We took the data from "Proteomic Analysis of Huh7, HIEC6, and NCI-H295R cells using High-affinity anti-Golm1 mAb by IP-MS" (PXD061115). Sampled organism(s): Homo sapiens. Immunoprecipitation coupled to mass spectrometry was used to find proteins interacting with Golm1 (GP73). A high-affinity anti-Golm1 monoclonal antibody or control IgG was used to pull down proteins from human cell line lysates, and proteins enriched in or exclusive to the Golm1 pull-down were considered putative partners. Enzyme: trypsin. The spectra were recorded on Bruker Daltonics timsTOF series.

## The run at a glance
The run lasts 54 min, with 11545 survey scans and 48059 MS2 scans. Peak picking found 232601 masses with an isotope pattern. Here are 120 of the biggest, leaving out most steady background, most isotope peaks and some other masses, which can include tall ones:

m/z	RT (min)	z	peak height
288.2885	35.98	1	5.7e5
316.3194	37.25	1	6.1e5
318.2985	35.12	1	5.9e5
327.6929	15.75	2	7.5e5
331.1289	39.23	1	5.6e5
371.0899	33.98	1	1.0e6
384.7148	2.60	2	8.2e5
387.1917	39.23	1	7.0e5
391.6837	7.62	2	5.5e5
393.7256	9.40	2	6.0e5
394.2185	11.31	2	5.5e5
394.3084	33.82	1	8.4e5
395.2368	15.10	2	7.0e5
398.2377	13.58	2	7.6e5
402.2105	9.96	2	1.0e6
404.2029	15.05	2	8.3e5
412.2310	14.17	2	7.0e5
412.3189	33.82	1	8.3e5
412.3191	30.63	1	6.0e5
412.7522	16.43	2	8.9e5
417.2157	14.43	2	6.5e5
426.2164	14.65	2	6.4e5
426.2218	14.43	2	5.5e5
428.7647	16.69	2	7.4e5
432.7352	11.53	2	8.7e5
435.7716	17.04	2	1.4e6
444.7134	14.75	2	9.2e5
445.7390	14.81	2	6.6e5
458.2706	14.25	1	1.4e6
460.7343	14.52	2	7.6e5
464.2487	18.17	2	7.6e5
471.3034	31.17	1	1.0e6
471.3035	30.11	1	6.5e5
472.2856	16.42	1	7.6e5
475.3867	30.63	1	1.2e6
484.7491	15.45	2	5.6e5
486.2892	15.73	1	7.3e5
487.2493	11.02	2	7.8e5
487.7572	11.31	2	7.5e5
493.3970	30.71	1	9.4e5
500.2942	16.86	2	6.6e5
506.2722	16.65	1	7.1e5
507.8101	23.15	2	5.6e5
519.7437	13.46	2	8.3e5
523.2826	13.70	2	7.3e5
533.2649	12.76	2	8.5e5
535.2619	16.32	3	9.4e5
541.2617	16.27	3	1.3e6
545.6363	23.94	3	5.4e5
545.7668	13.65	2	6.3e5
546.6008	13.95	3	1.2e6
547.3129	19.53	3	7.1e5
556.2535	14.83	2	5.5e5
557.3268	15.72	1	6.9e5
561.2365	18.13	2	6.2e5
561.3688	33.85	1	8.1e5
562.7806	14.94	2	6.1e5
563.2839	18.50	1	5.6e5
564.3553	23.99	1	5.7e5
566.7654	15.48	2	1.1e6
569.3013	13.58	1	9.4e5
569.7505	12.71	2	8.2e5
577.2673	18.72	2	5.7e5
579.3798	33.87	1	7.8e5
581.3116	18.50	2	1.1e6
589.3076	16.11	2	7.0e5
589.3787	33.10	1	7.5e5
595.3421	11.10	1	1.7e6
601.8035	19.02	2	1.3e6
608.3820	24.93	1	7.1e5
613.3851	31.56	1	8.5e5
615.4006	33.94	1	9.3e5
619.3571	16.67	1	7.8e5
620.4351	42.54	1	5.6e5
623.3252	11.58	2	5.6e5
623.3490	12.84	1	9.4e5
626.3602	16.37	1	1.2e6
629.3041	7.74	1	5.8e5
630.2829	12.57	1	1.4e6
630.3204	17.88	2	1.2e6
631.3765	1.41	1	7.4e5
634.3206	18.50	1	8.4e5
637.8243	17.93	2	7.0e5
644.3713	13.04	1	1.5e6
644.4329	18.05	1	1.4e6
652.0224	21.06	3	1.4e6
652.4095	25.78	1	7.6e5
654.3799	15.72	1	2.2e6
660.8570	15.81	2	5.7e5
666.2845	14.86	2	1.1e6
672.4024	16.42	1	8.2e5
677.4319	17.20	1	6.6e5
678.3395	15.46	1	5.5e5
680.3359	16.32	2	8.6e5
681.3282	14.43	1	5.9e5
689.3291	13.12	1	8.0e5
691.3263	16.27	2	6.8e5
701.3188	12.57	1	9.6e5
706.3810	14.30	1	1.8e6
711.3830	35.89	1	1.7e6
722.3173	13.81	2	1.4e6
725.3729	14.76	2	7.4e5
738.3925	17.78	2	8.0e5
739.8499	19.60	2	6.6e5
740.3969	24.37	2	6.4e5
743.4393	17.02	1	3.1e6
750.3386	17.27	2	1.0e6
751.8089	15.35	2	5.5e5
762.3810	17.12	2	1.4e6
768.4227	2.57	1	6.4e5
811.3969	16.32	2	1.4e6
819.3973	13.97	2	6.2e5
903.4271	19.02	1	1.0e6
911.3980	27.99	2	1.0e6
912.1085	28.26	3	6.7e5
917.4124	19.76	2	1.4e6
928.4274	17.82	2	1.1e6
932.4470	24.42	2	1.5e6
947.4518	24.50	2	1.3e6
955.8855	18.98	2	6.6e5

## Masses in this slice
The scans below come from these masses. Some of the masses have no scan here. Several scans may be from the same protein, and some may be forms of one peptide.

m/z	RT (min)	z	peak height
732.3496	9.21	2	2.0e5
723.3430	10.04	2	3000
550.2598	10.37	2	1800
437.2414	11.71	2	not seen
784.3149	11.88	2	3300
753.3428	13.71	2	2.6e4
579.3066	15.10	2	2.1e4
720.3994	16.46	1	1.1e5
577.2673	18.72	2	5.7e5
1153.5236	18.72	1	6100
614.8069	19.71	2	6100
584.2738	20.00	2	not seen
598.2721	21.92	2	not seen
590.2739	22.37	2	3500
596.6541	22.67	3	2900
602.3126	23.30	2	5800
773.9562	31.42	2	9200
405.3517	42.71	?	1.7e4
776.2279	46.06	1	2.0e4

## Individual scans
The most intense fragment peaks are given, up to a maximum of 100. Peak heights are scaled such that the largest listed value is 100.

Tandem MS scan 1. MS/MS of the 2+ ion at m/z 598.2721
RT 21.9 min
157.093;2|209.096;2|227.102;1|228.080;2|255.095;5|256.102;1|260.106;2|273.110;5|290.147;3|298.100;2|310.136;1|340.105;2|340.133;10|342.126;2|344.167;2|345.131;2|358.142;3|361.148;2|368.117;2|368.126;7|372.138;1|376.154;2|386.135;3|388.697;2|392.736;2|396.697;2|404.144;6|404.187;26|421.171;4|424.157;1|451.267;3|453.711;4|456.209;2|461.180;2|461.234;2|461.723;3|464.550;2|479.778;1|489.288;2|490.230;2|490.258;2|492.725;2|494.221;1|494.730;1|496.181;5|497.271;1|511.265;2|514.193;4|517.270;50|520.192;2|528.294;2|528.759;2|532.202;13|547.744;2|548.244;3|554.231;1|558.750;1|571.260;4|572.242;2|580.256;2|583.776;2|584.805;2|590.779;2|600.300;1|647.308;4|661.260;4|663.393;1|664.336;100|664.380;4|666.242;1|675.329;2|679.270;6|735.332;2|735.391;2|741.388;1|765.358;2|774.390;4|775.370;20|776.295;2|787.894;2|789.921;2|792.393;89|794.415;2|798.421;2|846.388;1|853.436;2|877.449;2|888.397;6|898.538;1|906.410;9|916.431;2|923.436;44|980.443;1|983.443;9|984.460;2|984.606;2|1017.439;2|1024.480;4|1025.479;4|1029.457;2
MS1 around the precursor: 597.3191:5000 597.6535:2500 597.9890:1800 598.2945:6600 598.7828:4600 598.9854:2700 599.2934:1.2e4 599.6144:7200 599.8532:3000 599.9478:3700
Peak assignments: 255.095 [b(2)-H2O], 260.106 [MQ internal], 273.110 [b(2)], 290.147 [y(2)], 361.148 [TMQ internal], 376.154 [a(3)], 386.135 [b(3)-H2O], 396.697 [y(6)^2+], 404.144 [b(3)], 404.187 [y(3)], 453.711 [y(7)-NH3^2+], 514.193 [b(4)-H2O], 517.270 [y(4)], 532.202 [b(4)], 647.308 [y(5)-NH3], 661.260 [b(5)-H2O], 664.336 [y(5)], 679.270 [b(5)], 774.390 [y(6)-H2O], 775.370 [y(6)-NH3], 792.393 [y(6)], 888.397 [b(7)-H2O], 906.410 [b(7)], 923.436 [y(7)], 1024.480 [y(8)], 1025.479 [y(8) isotope]
Call: (+42.01)-ETMQFLNDR (90%)

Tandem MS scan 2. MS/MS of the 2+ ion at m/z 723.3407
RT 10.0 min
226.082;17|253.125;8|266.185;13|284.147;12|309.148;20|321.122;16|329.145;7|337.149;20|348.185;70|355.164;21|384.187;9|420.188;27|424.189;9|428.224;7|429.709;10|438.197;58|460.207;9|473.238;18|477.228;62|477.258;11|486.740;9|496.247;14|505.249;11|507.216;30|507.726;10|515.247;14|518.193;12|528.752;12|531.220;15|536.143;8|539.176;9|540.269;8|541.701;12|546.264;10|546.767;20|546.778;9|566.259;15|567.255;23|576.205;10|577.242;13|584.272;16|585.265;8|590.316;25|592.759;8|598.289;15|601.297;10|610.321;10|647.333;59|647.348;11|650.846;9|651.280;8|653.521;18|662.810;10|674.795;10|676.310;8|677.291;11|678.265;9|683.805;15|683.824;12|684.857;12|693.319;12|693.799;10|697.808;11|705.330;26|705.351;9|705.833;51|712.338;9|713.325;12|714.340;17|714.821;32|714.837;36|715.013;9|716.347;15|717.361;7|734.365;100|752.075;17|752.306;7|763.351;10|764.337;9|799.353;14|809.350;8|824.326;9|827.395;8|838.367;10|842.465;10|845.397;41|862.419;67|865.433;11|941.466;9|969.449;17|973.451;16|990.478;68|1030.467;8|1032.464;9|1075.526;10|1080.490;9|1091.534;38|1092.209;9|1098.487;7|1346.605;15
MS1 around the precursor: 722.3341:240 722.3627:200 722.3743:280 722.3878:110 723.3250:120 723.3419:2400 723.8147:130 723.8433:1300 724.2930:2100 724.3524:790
Peak assignments: 337.149 [b(4)-H2O], 348.185 [y(3)], 355.164 [b(4)], 438.197 [b(5)-H2O], 460.207 [y(4)-NH3], 477.228 [y(4)], 486.740 [y(9)-H2O^2+], 546.264 [y(10)^2+], 566.259 [b(6)-H2O], 584.272 [b(6)], 590.316 [y(5)], 647.333 [y(6)], 712.338 [b(7)], 714.340 [precursor-H2O^2+], 714.837 [precursor-NH3^2+], 716.347 [y(7)-H2O], 734.365 [y(7)], 799.353 [b(8)], 838.367 [b(9)-H2O], 845.397 [y(8)-NH3], 862.419 [y(8)], 941.466 [a(10)], 969.449 [b(10)], 973.451 [y(9)-NH3], 990.478 [y(9)], 1080.490 [b(11)-H2O], 1091.534 [y(10)], 1098.487 [b(11)], 1346.605 [y(13)]
Call: VD(-18.01)GTTQQSGIENSK (50%); else VDGT(-18.01)TQQSGIENSK (40%)

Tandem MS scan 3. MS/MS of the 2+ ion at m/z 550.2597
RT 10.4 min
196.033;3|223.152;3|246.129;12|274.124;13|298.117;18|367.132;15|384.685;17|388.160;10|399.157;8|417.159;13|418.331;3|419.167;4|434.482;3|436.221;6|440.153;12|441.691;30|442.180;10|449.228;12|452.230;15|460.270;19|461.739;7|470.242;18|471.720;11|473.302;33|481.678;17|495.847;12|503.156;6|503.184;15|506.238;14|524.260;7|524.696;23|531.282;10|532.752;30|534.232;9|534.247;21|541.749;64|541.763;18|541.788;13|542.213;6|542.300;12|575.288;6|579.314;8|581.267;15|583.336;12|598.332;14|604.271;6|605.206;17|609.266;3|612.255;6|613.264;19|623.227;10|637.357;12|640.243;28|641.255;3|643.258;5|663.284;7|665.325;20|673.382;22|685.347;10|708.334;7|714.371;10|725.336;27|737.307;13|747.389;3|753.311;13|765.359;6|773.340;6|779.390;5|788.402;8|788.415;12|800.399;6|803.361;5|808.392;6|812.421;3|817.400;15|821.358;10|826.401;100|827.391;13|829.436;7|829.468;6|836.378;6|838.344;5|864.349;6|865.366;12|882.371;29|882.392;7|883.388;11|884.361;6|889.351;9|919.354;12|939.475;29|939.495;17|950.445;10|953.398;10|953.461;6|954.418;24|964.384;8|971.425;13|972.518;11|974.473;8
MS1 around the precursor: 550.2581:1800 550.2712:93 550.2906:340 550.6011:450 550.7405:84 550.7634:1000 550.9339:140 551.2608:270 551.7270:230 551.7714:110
Peak assignments: 246.129 [a(2)], 274.124 [b(2)], 367.132 [NDH internal], 388.160 [b(3)], 441.691 [b(7)^2+], 460.270 [y(4)], 461.739 [y(8)-NH3^2+], 470.242 [y(8)^2+], 503.184 [b(4)], 541.749 [precursor-NH3^2+], 579.314 [y(5)-H2O], 623.227 [b(5)-NH3], 640.243 [b(5)], 725.336 [a(6)], 753.311 [b(6)], 808.392 [y(7)-H2O], 826.401 [y(7)], 864.349 [b(7)-H2O], 882.371 [b(7)], 939.495 [y(8)], 953.398 [b(8)]
Call: C(+57.02)LNDHLEAK (99%)

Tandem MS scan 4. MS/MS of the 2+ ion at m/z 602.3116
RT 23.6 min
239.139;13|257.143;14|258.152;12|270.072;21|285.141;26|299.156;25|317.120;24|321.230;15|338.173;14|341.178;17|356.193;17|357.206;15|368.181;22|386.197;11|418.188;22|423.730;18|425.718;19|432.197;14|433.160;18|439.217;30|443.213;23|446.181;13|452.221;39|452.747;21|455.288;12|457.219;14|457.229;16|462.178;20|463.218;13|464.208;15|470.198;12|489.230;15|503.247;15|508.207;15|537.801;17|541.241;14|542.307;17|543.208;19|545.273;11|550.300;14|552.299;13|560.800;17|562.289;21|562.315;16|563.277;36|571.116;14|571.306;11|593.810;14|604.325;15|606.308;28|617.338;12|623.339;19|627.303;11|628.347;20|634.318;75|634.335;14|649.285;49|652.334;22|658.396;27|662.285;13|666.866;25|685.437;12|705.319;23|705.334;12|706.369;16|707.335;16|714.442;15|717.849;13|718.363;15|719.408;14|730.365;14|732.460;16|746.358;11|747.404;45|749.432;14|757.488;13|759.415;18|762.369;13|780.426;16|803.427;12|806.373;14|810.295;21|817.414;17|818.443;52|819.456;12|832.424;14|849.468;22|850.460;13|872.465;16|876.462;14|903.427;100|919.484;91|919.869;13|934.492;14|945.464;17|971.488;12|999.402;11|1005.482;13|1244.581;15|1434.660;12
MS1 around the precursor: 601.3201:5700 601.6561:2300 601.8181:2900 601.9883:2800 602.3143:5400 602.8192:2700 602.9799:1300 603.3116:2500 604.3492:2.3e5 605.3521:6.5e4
Peak assignments: none
Call: no reliable match

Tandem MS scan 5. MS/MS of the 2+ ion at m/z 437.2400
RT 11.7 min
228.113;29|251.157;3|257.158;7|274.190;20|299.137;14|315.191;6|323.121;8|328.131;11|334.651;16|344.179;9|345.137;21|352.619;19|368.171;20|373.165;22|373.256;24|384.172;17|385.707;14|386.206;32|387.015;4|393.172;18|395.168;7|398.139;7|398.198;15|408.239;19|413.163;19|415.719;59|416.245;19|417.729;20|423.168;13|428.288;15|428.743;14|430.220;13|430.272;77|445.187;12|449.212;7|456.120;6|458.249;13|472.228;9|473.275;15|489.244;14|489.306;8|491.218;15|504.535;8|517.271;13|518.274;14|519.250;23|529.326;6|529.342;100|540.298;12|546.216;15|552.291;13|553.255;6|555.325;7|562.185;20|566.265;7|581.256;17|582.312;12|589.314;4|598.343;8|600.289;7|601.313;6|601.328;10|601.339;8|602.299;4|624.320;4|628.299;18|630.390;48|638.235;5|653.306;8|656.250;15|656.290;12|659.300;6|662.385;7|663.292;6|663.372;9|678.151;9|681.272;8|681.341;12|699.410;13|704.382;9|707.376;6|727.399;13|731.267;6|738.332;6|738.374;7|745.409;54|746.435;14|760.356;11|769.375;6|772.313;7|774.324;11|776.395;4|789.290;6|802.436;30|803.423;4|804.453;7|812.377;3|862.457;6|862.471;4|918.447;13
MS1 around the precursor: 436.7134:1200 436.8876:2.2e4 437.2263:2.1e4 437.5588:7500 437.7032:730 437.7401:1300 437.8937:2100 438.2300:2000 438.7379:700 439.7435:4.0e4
Peak assignments: 257.158 [y(2)-NH3], 274.190 [y(2)], 345.137 [b(4)], 373.256 [y(3)], 430.272 [y(4)], 529.342 [y(5)], 600.289 [b(7)], 630.390 [y(6)], 681.341 [b(8)-H2O], 727.399 [y(7)-H2O], 745.409 [y(7)], 802.436 [y(8)]
Call: AGDTVGVVR (99%)

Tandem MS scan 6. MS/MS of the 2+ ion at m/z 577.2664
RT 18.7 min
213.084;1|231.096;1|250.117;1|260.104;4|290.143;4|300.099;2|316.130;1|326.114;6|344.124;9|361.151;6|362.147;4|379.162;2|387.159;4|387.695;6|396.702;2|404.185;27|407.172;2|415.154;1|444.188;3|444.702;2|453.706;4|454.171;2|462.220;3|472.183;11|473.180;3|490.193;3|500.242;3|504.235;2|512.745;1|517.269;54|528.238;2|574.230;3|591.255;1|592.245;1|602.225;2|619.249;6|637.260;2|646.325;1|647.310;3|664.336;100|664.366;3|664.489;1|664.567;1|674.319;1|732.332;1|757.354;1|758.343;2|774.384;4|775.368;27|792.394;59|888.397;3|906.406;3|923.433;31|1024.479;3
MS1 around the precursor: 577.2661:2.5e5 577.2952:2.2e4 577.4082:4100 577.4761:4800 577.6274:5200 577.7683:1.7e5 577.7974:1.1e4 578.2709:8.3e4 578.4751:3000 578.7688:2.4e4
Relative to scan 1, this peptide measures about 42.01 Da lighter. The peaks in common include scan 1's y(2), y(3), y(4), y(5), y(6), y(6)^2+, y(7) and y(8). Shifted by that mass: scan 1's b(2) to 231.096, b(4) to 490.193, b(5) to 637.260.
Peak assignments: 213.084 [b(2)-H2O], 231.096 [b(2)], 260.104 [MQ internal], 290.143 [y(2)], 344.124 [b(3)-H2O], 361.151 [TMQ internal], 387.159 [y(3)-NH3], 387.695 [y(6)-H2O^2+], 396.702 [y(6)^2+], 404.185 [y(3)], 407.172 [MQF internal], 453.706 [y(7)-NH3^2+], 462.220 [y(7)^2+], 472.183 [b(4)-H2O], 490.193 [b(4)], 500.242 [y(4)-NH3], 504.235 [y(8)-NH3^2+], 512.745 [y(8)^2+], 517.269 [y(4)], 619.249 [b(5)-H2O], 637.260 [b(5)], 646.325 [y(5)-H2O], 647.310 [y(5)-NH3], 664.336 [y(5)], 732.332 [b(6)-H2O], 774.384 [y(6)-H2O], 775.368 [y(6)-NH3], 792.394 [y(6)], 906.406 [y(7)-NH3], 923.433 [y(7)], 1024.479 [y(8)]
Call: ETMQFLNDR (99%)

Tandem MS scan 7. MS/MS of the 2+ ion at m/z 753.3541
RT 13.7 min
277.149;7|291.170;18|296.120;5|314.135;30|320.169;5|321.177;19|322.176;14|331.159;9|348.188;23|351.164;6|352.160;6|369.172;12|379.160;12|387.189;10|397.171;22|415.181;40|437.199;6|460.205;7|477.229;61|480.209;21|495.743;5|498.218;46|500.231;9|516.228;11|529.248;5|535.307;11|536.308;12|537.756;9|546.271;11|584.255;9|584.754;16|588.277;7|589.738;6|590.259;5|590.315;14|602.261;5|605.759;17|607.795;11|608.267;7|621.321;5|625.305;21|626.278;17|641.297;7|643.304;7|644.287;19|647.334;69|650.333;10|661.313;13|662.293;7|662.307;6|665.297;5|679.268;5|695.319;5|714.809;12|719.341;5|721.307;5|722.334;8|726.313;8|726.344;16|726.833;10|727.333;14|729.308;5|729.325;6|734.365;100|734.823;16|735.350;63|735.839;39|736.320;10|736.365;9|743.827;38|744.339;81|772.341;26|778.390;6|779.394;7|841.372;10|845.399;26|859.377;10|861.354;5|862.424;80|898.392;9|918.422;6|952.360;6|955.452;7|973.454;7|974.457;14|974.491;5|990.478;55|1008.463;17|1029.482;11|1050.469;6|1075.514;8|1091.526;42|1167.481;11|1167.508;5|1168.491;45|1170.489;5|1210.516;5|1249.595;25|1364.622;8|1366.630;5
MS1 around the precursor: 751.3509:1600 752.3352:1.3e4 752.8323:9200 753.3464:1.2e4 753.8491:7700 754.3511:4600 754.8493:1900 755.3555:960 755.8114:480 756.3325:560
Peak assignments: 296.120 [b(3)-H2O], 314.135 [b(3)], 331.159 [y(3)-NH3], 348.188 [y(3)], 387.189 [a(4)], 397.171 [b(4)-H2O], 415.181 [b(4)], 460.205 [y(4)-NH3], 477.229 [y(4)], 495.743 [y(9)^2+], 498.218 [b(5)-H2O], 516.228 [b(5)], 537.756 [y(10)-NH3^2+], 546.271 [y(10)^2+], 588.277 [y(11)-NH3^2+], 590.315 [y(5)], 625.305 [y(12)^2+], 626.278 [b(6)-H2O], 644.287 [b(6)], 647.334 [y(6)], 734.365 [y(7)], 744.339 [precursor-H2O^2+], 772.341 [b(7)], 841.372 [b(8)-H2O], 845.399 [y(8)-NH3], 859.377 [b(8)], 862.424 [y(8)], 898.392 [b(9)-H2O], 973.454 [y(9)-NH3], 990.478 [y(9)], 1029.482 [b(10)], 1091.526 [y(10)], 1249.595 [y(12)], 1364.622 [y(13)]
Call: (+42.01)-VDGTTQQSGIENSK (85%); else other (15%)

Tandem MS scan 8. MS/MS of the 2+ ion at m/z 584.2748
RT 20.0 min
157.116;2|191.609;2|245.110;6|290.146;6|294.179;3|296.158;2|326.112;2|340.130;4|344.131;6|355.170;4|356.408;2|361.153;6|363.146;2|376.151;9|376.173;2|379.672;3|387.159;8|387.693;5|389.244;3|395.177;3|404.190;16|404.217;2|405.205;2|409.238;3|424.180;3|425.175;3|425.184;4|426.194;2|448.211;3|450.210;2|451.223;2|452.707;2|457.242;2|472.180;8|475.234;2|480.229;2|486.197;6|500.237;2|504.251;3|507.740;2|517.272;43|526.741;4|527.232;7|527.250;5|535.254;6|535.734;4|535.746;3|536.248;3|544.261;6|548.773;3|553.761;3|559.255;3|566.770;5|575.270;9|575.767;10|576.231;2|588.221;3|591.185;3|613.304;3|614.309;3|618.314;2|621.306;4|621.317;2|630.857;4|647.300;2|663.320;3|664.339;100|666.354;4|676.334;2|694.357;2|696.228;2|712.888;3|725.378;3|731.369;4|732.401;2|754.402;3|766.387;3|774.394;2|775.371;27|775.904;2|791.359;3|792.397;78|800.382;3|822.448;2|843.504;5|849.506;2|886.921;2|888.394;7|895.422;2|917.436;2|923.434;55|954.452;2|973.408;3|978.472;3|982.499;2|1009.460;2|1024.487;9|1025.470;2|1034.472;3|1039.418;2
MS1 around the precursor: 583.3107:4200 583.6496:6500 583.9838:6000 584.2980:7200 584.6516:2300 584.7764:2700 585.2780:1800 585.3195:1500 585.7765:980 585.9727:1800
Relative to scan 6, the neutral mass is about 14.02 Da heavier. The peaks in common include scan 6's y(2), y(3), y(4), y(5), y(6), y(7) and y(8). Shifted by that mass: scan 6's b(2) to 245.110.
Peak assignments: 245.110 [b(2)], 290.146 [y(2)], 361.153 [TMQ internal], 376.151 [b(3)], 387.159 [y(3)-NH3], 387.693 [y(6)-H2O^2+], 404.190 [y(3)], 486.197 [b(4)-H2O], 500.237 [y(4)-NH3], 517.272 [y(4)], 575.270 [precursor-H2O^2+], 575.767 [precursor-NH3^2+], 664.339 [y(5)], 774.394 [y(6)-H2O], 775.371 [y(6)-NH3], 792.397 [y(6)], 923.434 [y(7)], 1024.487 [y(8)]
Call: E(+14.02)TMQFLNDR (90%)

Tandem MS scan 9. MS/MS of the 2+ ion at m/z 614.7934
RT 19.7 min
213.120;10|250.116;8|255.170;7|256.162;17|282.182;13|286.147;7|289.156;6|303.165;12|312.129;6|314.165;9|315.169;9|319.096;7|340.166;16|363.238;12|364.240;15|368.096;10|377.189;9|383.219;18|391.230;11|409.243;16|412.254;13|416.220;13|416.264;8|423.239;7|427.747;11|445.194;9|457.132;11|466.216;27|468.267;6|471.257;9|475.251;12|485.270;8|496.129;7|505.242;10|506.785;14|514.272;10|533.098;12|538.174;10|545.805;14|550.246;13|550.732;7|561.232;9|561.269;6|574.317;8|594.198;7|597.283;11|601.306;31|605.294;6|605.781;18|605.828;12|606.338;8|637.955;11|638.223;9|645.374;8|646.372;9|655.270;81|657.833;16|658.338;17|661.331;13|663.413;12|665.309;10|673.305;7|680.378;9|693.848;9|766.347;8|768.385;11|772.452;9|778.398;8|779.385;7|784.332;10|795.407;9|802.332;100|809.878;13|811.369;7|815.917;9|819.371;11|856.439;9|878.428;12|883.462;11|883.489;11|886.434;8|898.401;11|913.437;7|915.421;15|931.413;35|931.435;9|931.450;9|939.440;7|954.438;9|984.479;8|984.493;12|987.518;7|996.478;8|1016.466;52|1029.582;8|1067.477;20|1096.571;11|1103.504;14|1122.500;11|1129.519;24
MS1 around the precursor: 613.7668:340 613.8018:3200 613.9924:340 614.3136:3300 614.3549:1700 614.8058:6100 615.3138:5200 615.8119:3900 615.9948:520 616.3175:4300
Peak assignments: 213.120 [b(2)], 314.165 [b(3)], 409.243 [b(4)-H2O], 574.317 [b(5)], 605.781 [precursor-H2O^2+], 655.270 [y(6)], 784.332 [y(7)-H2O], 802.332 [y(7)], 898.401 [y(8)-NH3], 915.421 [y(8)], 1016.466 [y(9)], 1103.504 [y(10)]
Call: (+26.02)-VSTIFSSSSC(+57.02)K (80%); else other (20%)

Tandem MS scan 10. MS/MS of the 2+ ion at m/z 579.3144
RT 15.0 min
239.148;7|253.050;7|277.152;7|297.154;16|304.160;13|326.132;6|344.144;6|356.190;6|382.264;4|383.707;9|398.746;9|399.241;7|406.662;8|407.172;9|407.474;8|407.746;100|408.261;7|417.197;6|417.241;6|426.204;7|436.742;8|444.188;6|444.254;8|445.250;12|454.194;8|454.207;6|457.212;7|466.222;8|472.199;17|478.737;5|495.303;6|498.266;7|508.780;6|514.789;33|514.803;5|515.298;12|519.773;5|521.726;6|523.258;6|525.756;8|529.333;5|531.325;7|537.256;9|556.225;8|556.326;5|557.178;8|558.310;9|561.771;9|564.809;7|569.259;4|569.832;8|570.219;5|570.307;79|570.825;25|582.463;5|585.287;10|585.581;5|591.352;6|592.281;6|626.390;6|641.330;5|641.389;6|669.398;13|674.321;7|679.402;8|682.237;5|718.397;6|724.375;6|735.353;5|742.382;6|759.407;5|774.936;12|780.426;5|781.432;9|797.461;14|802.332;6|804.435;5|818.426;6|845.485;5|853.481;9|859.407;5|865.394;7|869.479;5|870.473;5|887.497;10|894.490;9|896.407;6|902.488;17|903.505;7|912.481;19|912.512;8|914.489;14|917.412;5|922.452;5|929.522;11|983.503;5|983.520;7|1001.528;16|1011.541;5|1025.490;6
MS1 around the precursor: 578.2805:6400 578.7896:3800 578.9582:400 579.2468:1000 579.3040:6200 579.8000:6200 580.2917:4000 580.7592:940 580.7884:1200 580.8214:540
Peak assignments: 304.160 [y(2)], 326.132 [b(3)-H2O], 344.144 [b(3)], 398.746 [y(6)-H2O^2+], 399.241 [y(3)-H2O], 407.746 [y(6)^2+], 417.241 [y(3)], 454.194 [b(4)-H2O], 472.199 [b(4)], 514.803 [y(8)^2+], 556.326 [y(4)-NH3], 570.307 [precursor-H2O^2+], 585.287 [b(5)], 669.398 [y(5)-NH3], 724.375 [b(6)-NH3], 797.461 [y(6)-NH3], 912.481 [y(7)-NH3], 929.522 [y(7)], 983.520 [b(8)], 1011.541 [y(8)-NH3]
Call: EVDQLRLER (99%)

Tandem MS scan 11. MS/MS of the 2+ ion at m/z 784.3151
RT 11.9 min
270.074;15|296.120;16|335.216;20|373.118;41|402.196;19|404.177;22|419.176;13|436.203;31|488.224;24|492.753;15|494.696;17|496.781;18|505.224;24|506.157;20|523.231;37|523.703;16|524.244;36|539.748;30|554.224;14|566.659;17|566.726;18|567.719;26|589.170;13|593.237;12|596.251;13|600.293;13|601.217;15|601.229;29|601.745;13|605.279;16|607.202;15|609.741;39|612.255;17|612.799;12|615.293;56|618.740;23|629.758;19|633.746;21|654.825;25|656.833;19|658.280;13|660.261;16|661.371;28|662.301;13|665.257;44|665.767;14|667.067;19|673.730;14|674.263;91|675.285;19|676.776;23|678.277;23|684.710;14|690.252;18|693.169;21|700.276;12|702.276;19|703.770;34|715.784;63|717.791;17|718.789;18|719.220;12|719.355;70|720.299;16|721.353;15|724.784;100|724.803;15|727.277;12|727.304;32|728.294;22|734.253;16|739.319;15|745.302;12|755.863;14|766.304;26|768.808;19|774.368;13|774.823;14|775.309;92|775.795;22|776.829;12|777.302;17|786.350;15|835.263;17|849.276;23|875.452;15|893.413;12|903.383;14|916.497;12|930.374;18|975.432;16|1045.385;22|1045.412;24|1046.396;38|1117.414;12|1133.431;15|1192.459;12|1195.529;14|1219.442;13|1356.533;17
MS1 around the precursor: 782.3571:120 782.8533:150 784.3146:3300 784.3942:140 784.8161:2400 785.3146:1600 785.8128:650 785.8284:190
Peak assignments: 373.118 [b(3)], 404.177 [SSTQ internal], 419.176 [y(4)-NH3], 436.203 [y(4)], 505.224 [y(5)-H2O], 523.231 [y(5)], 566.726 [b(9)^2+], 601.229 [b(10)-H2O^2+], 605.279 [y(6)-NH3], 678.277 [y(11)^2+], 693.169 [b(5)], 715.784 [b(12)-H2O^2+], 717.791 [y(12)-H2O^2+], 719.355 [y(7)], 724.784 [b(12)^2+], 734.253 [PC(+57.02)C(+57.02)C(+57.02)R internal], 775.309 [precursor-H2O^2+], 775.795 [precursor-NH3^2+], 849.276 [b(6)], 875.452 [y(8)], 1045.412 [b(8)], 1195.529 [y(10)], 1219.442 [b(10)]
Call: DPC(+57.02)C(+57.02)C(+57.02)RPVSSTQT (95%)

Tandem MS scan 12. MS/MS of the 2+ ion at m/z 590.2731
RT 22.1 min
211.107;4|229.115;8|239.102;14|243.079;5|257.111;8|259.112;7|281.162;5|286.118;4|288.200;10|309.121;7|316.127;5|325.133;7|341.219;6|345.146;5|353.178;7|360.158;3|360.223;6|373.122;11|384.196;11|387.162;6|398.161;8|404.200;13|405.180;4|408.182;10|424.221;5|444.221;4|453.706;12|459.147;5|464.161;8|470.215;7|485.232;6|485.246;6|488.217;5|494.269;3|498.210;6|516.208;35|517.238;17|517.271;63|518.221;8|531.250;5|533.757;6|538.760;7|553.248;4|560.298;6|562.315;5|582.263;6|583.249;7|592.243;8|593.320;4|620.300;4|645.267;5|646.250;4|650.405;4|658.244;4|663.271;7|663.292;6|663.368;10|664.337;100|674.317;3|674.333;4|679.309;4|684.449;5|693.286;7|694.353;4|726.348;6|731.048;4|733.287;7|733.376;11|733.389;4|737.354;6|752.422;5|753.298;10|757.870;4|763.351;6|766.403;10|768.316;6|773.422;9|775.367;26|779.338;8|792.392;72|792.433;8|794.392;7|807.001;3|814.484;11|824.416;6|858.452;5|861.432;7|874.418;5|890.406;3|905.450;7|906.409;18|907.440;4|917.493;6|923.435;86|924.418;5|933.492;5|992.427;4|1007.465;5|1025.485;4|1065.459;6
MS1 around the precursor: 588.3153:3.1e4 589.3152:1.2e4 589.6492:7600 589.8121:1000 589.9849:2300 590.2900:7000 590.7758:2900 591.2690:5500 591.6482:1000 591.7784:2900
Against scan 6, the neutral mass is about 26.01 Da heavier. Recurring here: that scan's y(4), y(5), y(6) and y(7). Shifted by that mass: that scan's b(2) to 257.111, b(4) to 516.208, b(5) to 663.271.
Peak assignments: 229.115 [a(2)], 239.102 [b(2)-H2O], 257.111 [b(2)], 360.158 [a(3)], 387.162 [y(3)-NH3], 453.706 [y(7)-NH3^2+], 488.217 [a(4)], 516.208 [b(4)], 517.271 [y(4)], 645.267 [b(5)-H2O], 646.250 [b(5)-NH3], 663.271 [b(5)], 664.337 [y(5)], 775.367 [y(6)-NH3], 792.392 [y(6)], 890.406 [b(7)], 906.409 [y(7)-NH3], 923.435 [y(7)], 1007.465 [y(8)-NH3]
Call: (+26.02)-ETMQFLNDR (90%)

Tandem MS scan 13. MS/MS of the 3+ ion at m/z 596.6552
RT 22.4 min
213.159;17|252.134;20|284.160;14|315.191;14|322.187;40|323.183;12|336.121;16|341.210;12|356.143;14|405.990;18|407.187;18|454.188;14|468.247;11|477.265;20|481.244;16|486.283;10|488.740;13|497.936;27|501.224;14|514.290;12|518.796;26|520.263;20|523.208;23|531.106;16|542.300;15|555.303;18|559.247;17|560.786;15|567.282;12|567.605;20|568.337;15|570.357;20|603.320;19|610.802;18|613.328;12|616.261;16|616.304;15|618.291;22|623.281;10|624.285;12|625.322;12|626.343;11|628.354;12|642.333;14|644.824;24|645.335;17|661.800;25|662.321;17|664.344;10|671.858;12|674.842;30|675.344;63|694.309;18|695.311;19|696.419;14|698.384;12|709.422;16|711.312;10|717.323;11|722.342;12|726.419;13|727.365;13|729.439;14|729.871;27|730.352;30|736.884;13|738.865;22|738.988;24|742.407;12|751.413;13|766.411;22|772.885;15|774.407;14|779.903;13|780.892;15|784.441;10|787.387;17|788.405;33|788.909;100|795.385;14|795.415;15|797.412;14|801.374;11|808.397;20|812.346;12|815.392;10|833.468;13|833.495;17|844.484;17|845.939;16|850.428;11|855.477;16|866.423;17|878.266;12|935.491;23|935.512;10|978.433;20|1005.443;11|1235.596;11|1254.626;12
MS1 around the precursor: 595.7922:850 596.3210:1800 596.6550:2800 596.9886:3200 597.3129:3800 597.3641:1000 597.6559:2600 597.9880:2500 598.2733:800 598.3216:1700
Peak assignments: 213.159 [b(2)], 322.187 [y(2)], 468.247 [y(8)^2+], 560.786 [y(10)^2+], 618.291 [y(11)^2+], 623.281 [y(5)], 674.842 [y(12)^2+], 694.309 [y(6)], 729.871 [y(13)-H2O^2+], 730.352 [y(13)-NH3^2+], 738.865 [y(13)^2+], 779.903 [y(14)-NH3^2+], 788.405 [y(14)^2+], 935.491 [y(8)], 1235.596 [y(11)]
Call: LVVQIDNAKLAADDFR (99%)

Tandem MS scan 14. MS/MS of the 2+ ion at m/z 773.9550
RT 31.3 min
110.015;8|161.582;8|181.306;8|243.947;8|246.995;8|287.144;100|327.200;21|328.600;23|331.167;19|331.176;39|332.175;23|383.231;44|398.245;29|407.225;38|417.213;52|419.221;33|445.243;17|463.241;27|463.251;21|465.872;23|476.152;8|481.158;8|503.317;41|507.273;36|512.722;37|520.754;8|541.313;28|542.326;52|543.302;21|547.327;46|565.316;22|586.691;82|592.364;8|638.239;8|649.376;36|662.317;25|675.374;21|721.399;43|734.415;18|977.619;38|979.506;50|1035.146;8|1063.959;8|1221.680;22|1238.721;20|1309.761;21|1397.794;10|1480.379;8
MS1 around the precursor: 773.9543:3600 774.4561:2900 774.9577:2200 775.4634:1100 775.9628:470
Peak assignments: none
Call: no reliable match

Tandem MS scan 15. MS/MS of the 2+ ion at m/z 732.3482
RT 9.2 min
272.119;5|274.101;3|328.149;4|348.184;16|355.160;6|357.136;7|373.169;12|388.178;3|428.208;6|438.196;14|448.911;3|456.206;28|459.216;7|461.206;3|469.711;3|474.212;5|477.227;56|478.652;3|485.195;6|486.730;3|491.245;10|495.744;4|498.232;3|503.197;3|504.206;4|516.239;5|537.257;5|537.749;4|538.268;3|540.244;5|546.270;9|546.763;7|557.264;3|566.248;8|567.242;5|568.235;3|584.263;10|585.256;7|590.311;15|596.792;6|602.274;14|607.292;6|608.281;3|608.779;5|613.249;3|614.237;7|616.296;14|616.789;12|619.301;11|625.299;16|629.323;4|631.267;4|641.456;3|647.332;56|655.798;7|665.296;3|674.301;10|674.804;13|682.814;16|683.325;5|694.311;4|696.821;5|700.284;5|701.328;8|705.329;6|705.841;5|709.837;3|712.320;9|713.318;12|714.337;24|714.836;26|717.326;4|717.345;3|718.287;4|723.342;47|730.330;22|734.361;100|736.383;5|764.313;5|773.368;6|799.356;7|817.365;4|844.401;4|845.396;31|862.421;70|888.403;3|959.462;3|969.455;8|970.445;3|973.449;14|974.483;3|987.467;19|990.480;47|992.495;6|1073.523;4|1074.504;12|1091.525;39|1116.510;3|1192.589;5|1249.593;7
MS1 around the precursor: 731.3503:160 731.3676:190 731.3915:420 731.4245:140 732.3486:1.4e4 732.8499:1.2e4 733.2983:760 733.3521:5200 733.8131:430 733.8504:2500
Compared with scan 7, the neutral mass is about 42.01 Da lighter. The peaks in common include that scan's y(7), y(8), y(9), y(9)^2+, y(10), y(10)^2+, y(12) and y(12)^2+. Shifted by that mass: scan 7's b(3) to 272.119, b(4) to 373.169, b(5) to 474.212, b(6) to 602.274, b(7) to 730.330.
Peak assignments: 272.119 [b(3)], 274.101 [DGT internal], 348.184 [y(3)], 355.160 [b(4)-H2O], 373.169 [b(4)], 388.178 [GTTQ internal], 456.206 [b(5)-H2O], 459.216 [y(4)-H2O], 474.212 [b(5)], 477.227 [y(4)], 495.744 [y(9)^2+], 537.257 [y(10)-H2O^2+], 537.749 [y(10)-NH3^2+], 546.270 [y(10)^2+], 584.263 [b(6)-H2O], 590.311 [y(5)], 596.792 [y(11)^2+], 602.274 [b(6)], 616.296 [y(12)-H2O^2+], 616.789 [y(12)-NH3^2+], 625.299 [y(12)^2+], 629.323 [y(6)-H2O], 647.332 [y(6)], 674.301 [y(13)-NH3^2+], 674.804 [y(13)-NH3^2+ isotope], 682.814 [y(13)^2+], 712.320 [b(7)-H2O], 723.342 [precursor-H2O^2+], 730.330 [b(7)], 734.361 [y(7)], 799.356 [b(8)-H2O], 817.365 [b(8)], 845.396 [y(8)-NH3], 862.421 [y(8)], 969.455 [b(10)-H2O], 970.445 [b(10)-NH3], 973.449 [y(9)-NH3], 987.467 [b(10)], 990.480 [y(9)], 1073.523 [y(10)-H2O], 1074.504 [y(10)-NH3], 1091.525 [y(10)], 1116.510 [b(11)], 1249.593 [y(12)]
Call: VDGTTQQSGIENSK (99%)

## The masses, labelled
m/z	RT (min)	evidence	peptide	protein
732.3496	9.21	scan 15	VDGTTQQSGIENSK	-
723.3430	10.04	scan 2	VD(-18.01)GTTQQSGIENSK (site uncertain)	-
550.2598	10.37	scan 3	C(+57.02)LNDHLEAK	NCOA4
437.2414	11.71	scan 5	AGDTVGVVR	NEURL4
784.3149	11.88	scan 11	DPC(+57.02)C(+57.02)C(+57.02)RPVSSTQT	-
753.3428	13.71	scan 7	(+42.01)-VDGTTQQSGIENSK	-
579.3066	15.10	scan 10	EVDQLRLER	FMR1
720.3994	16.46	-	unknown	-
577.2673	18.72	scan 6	ETMQFLNDR	-
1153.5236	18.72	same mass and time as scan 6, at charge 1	ETMQFLNDR	-
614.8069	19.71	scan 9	(+26.02)-VSTIFSSSSC(+57.02)K (uncertain)	-
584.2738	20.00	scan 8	E(+14.02)TMQFLNDR	-
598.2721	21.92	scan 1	(+42.01)-ETMQFLNDR	-
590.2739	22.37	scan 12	(+26.02)-ETMQFLNDR	-
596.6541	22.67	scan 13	LVVQIDNAKLAADDFR	-
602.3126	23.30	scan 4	unknown	-
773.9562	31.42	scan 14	unknown	-
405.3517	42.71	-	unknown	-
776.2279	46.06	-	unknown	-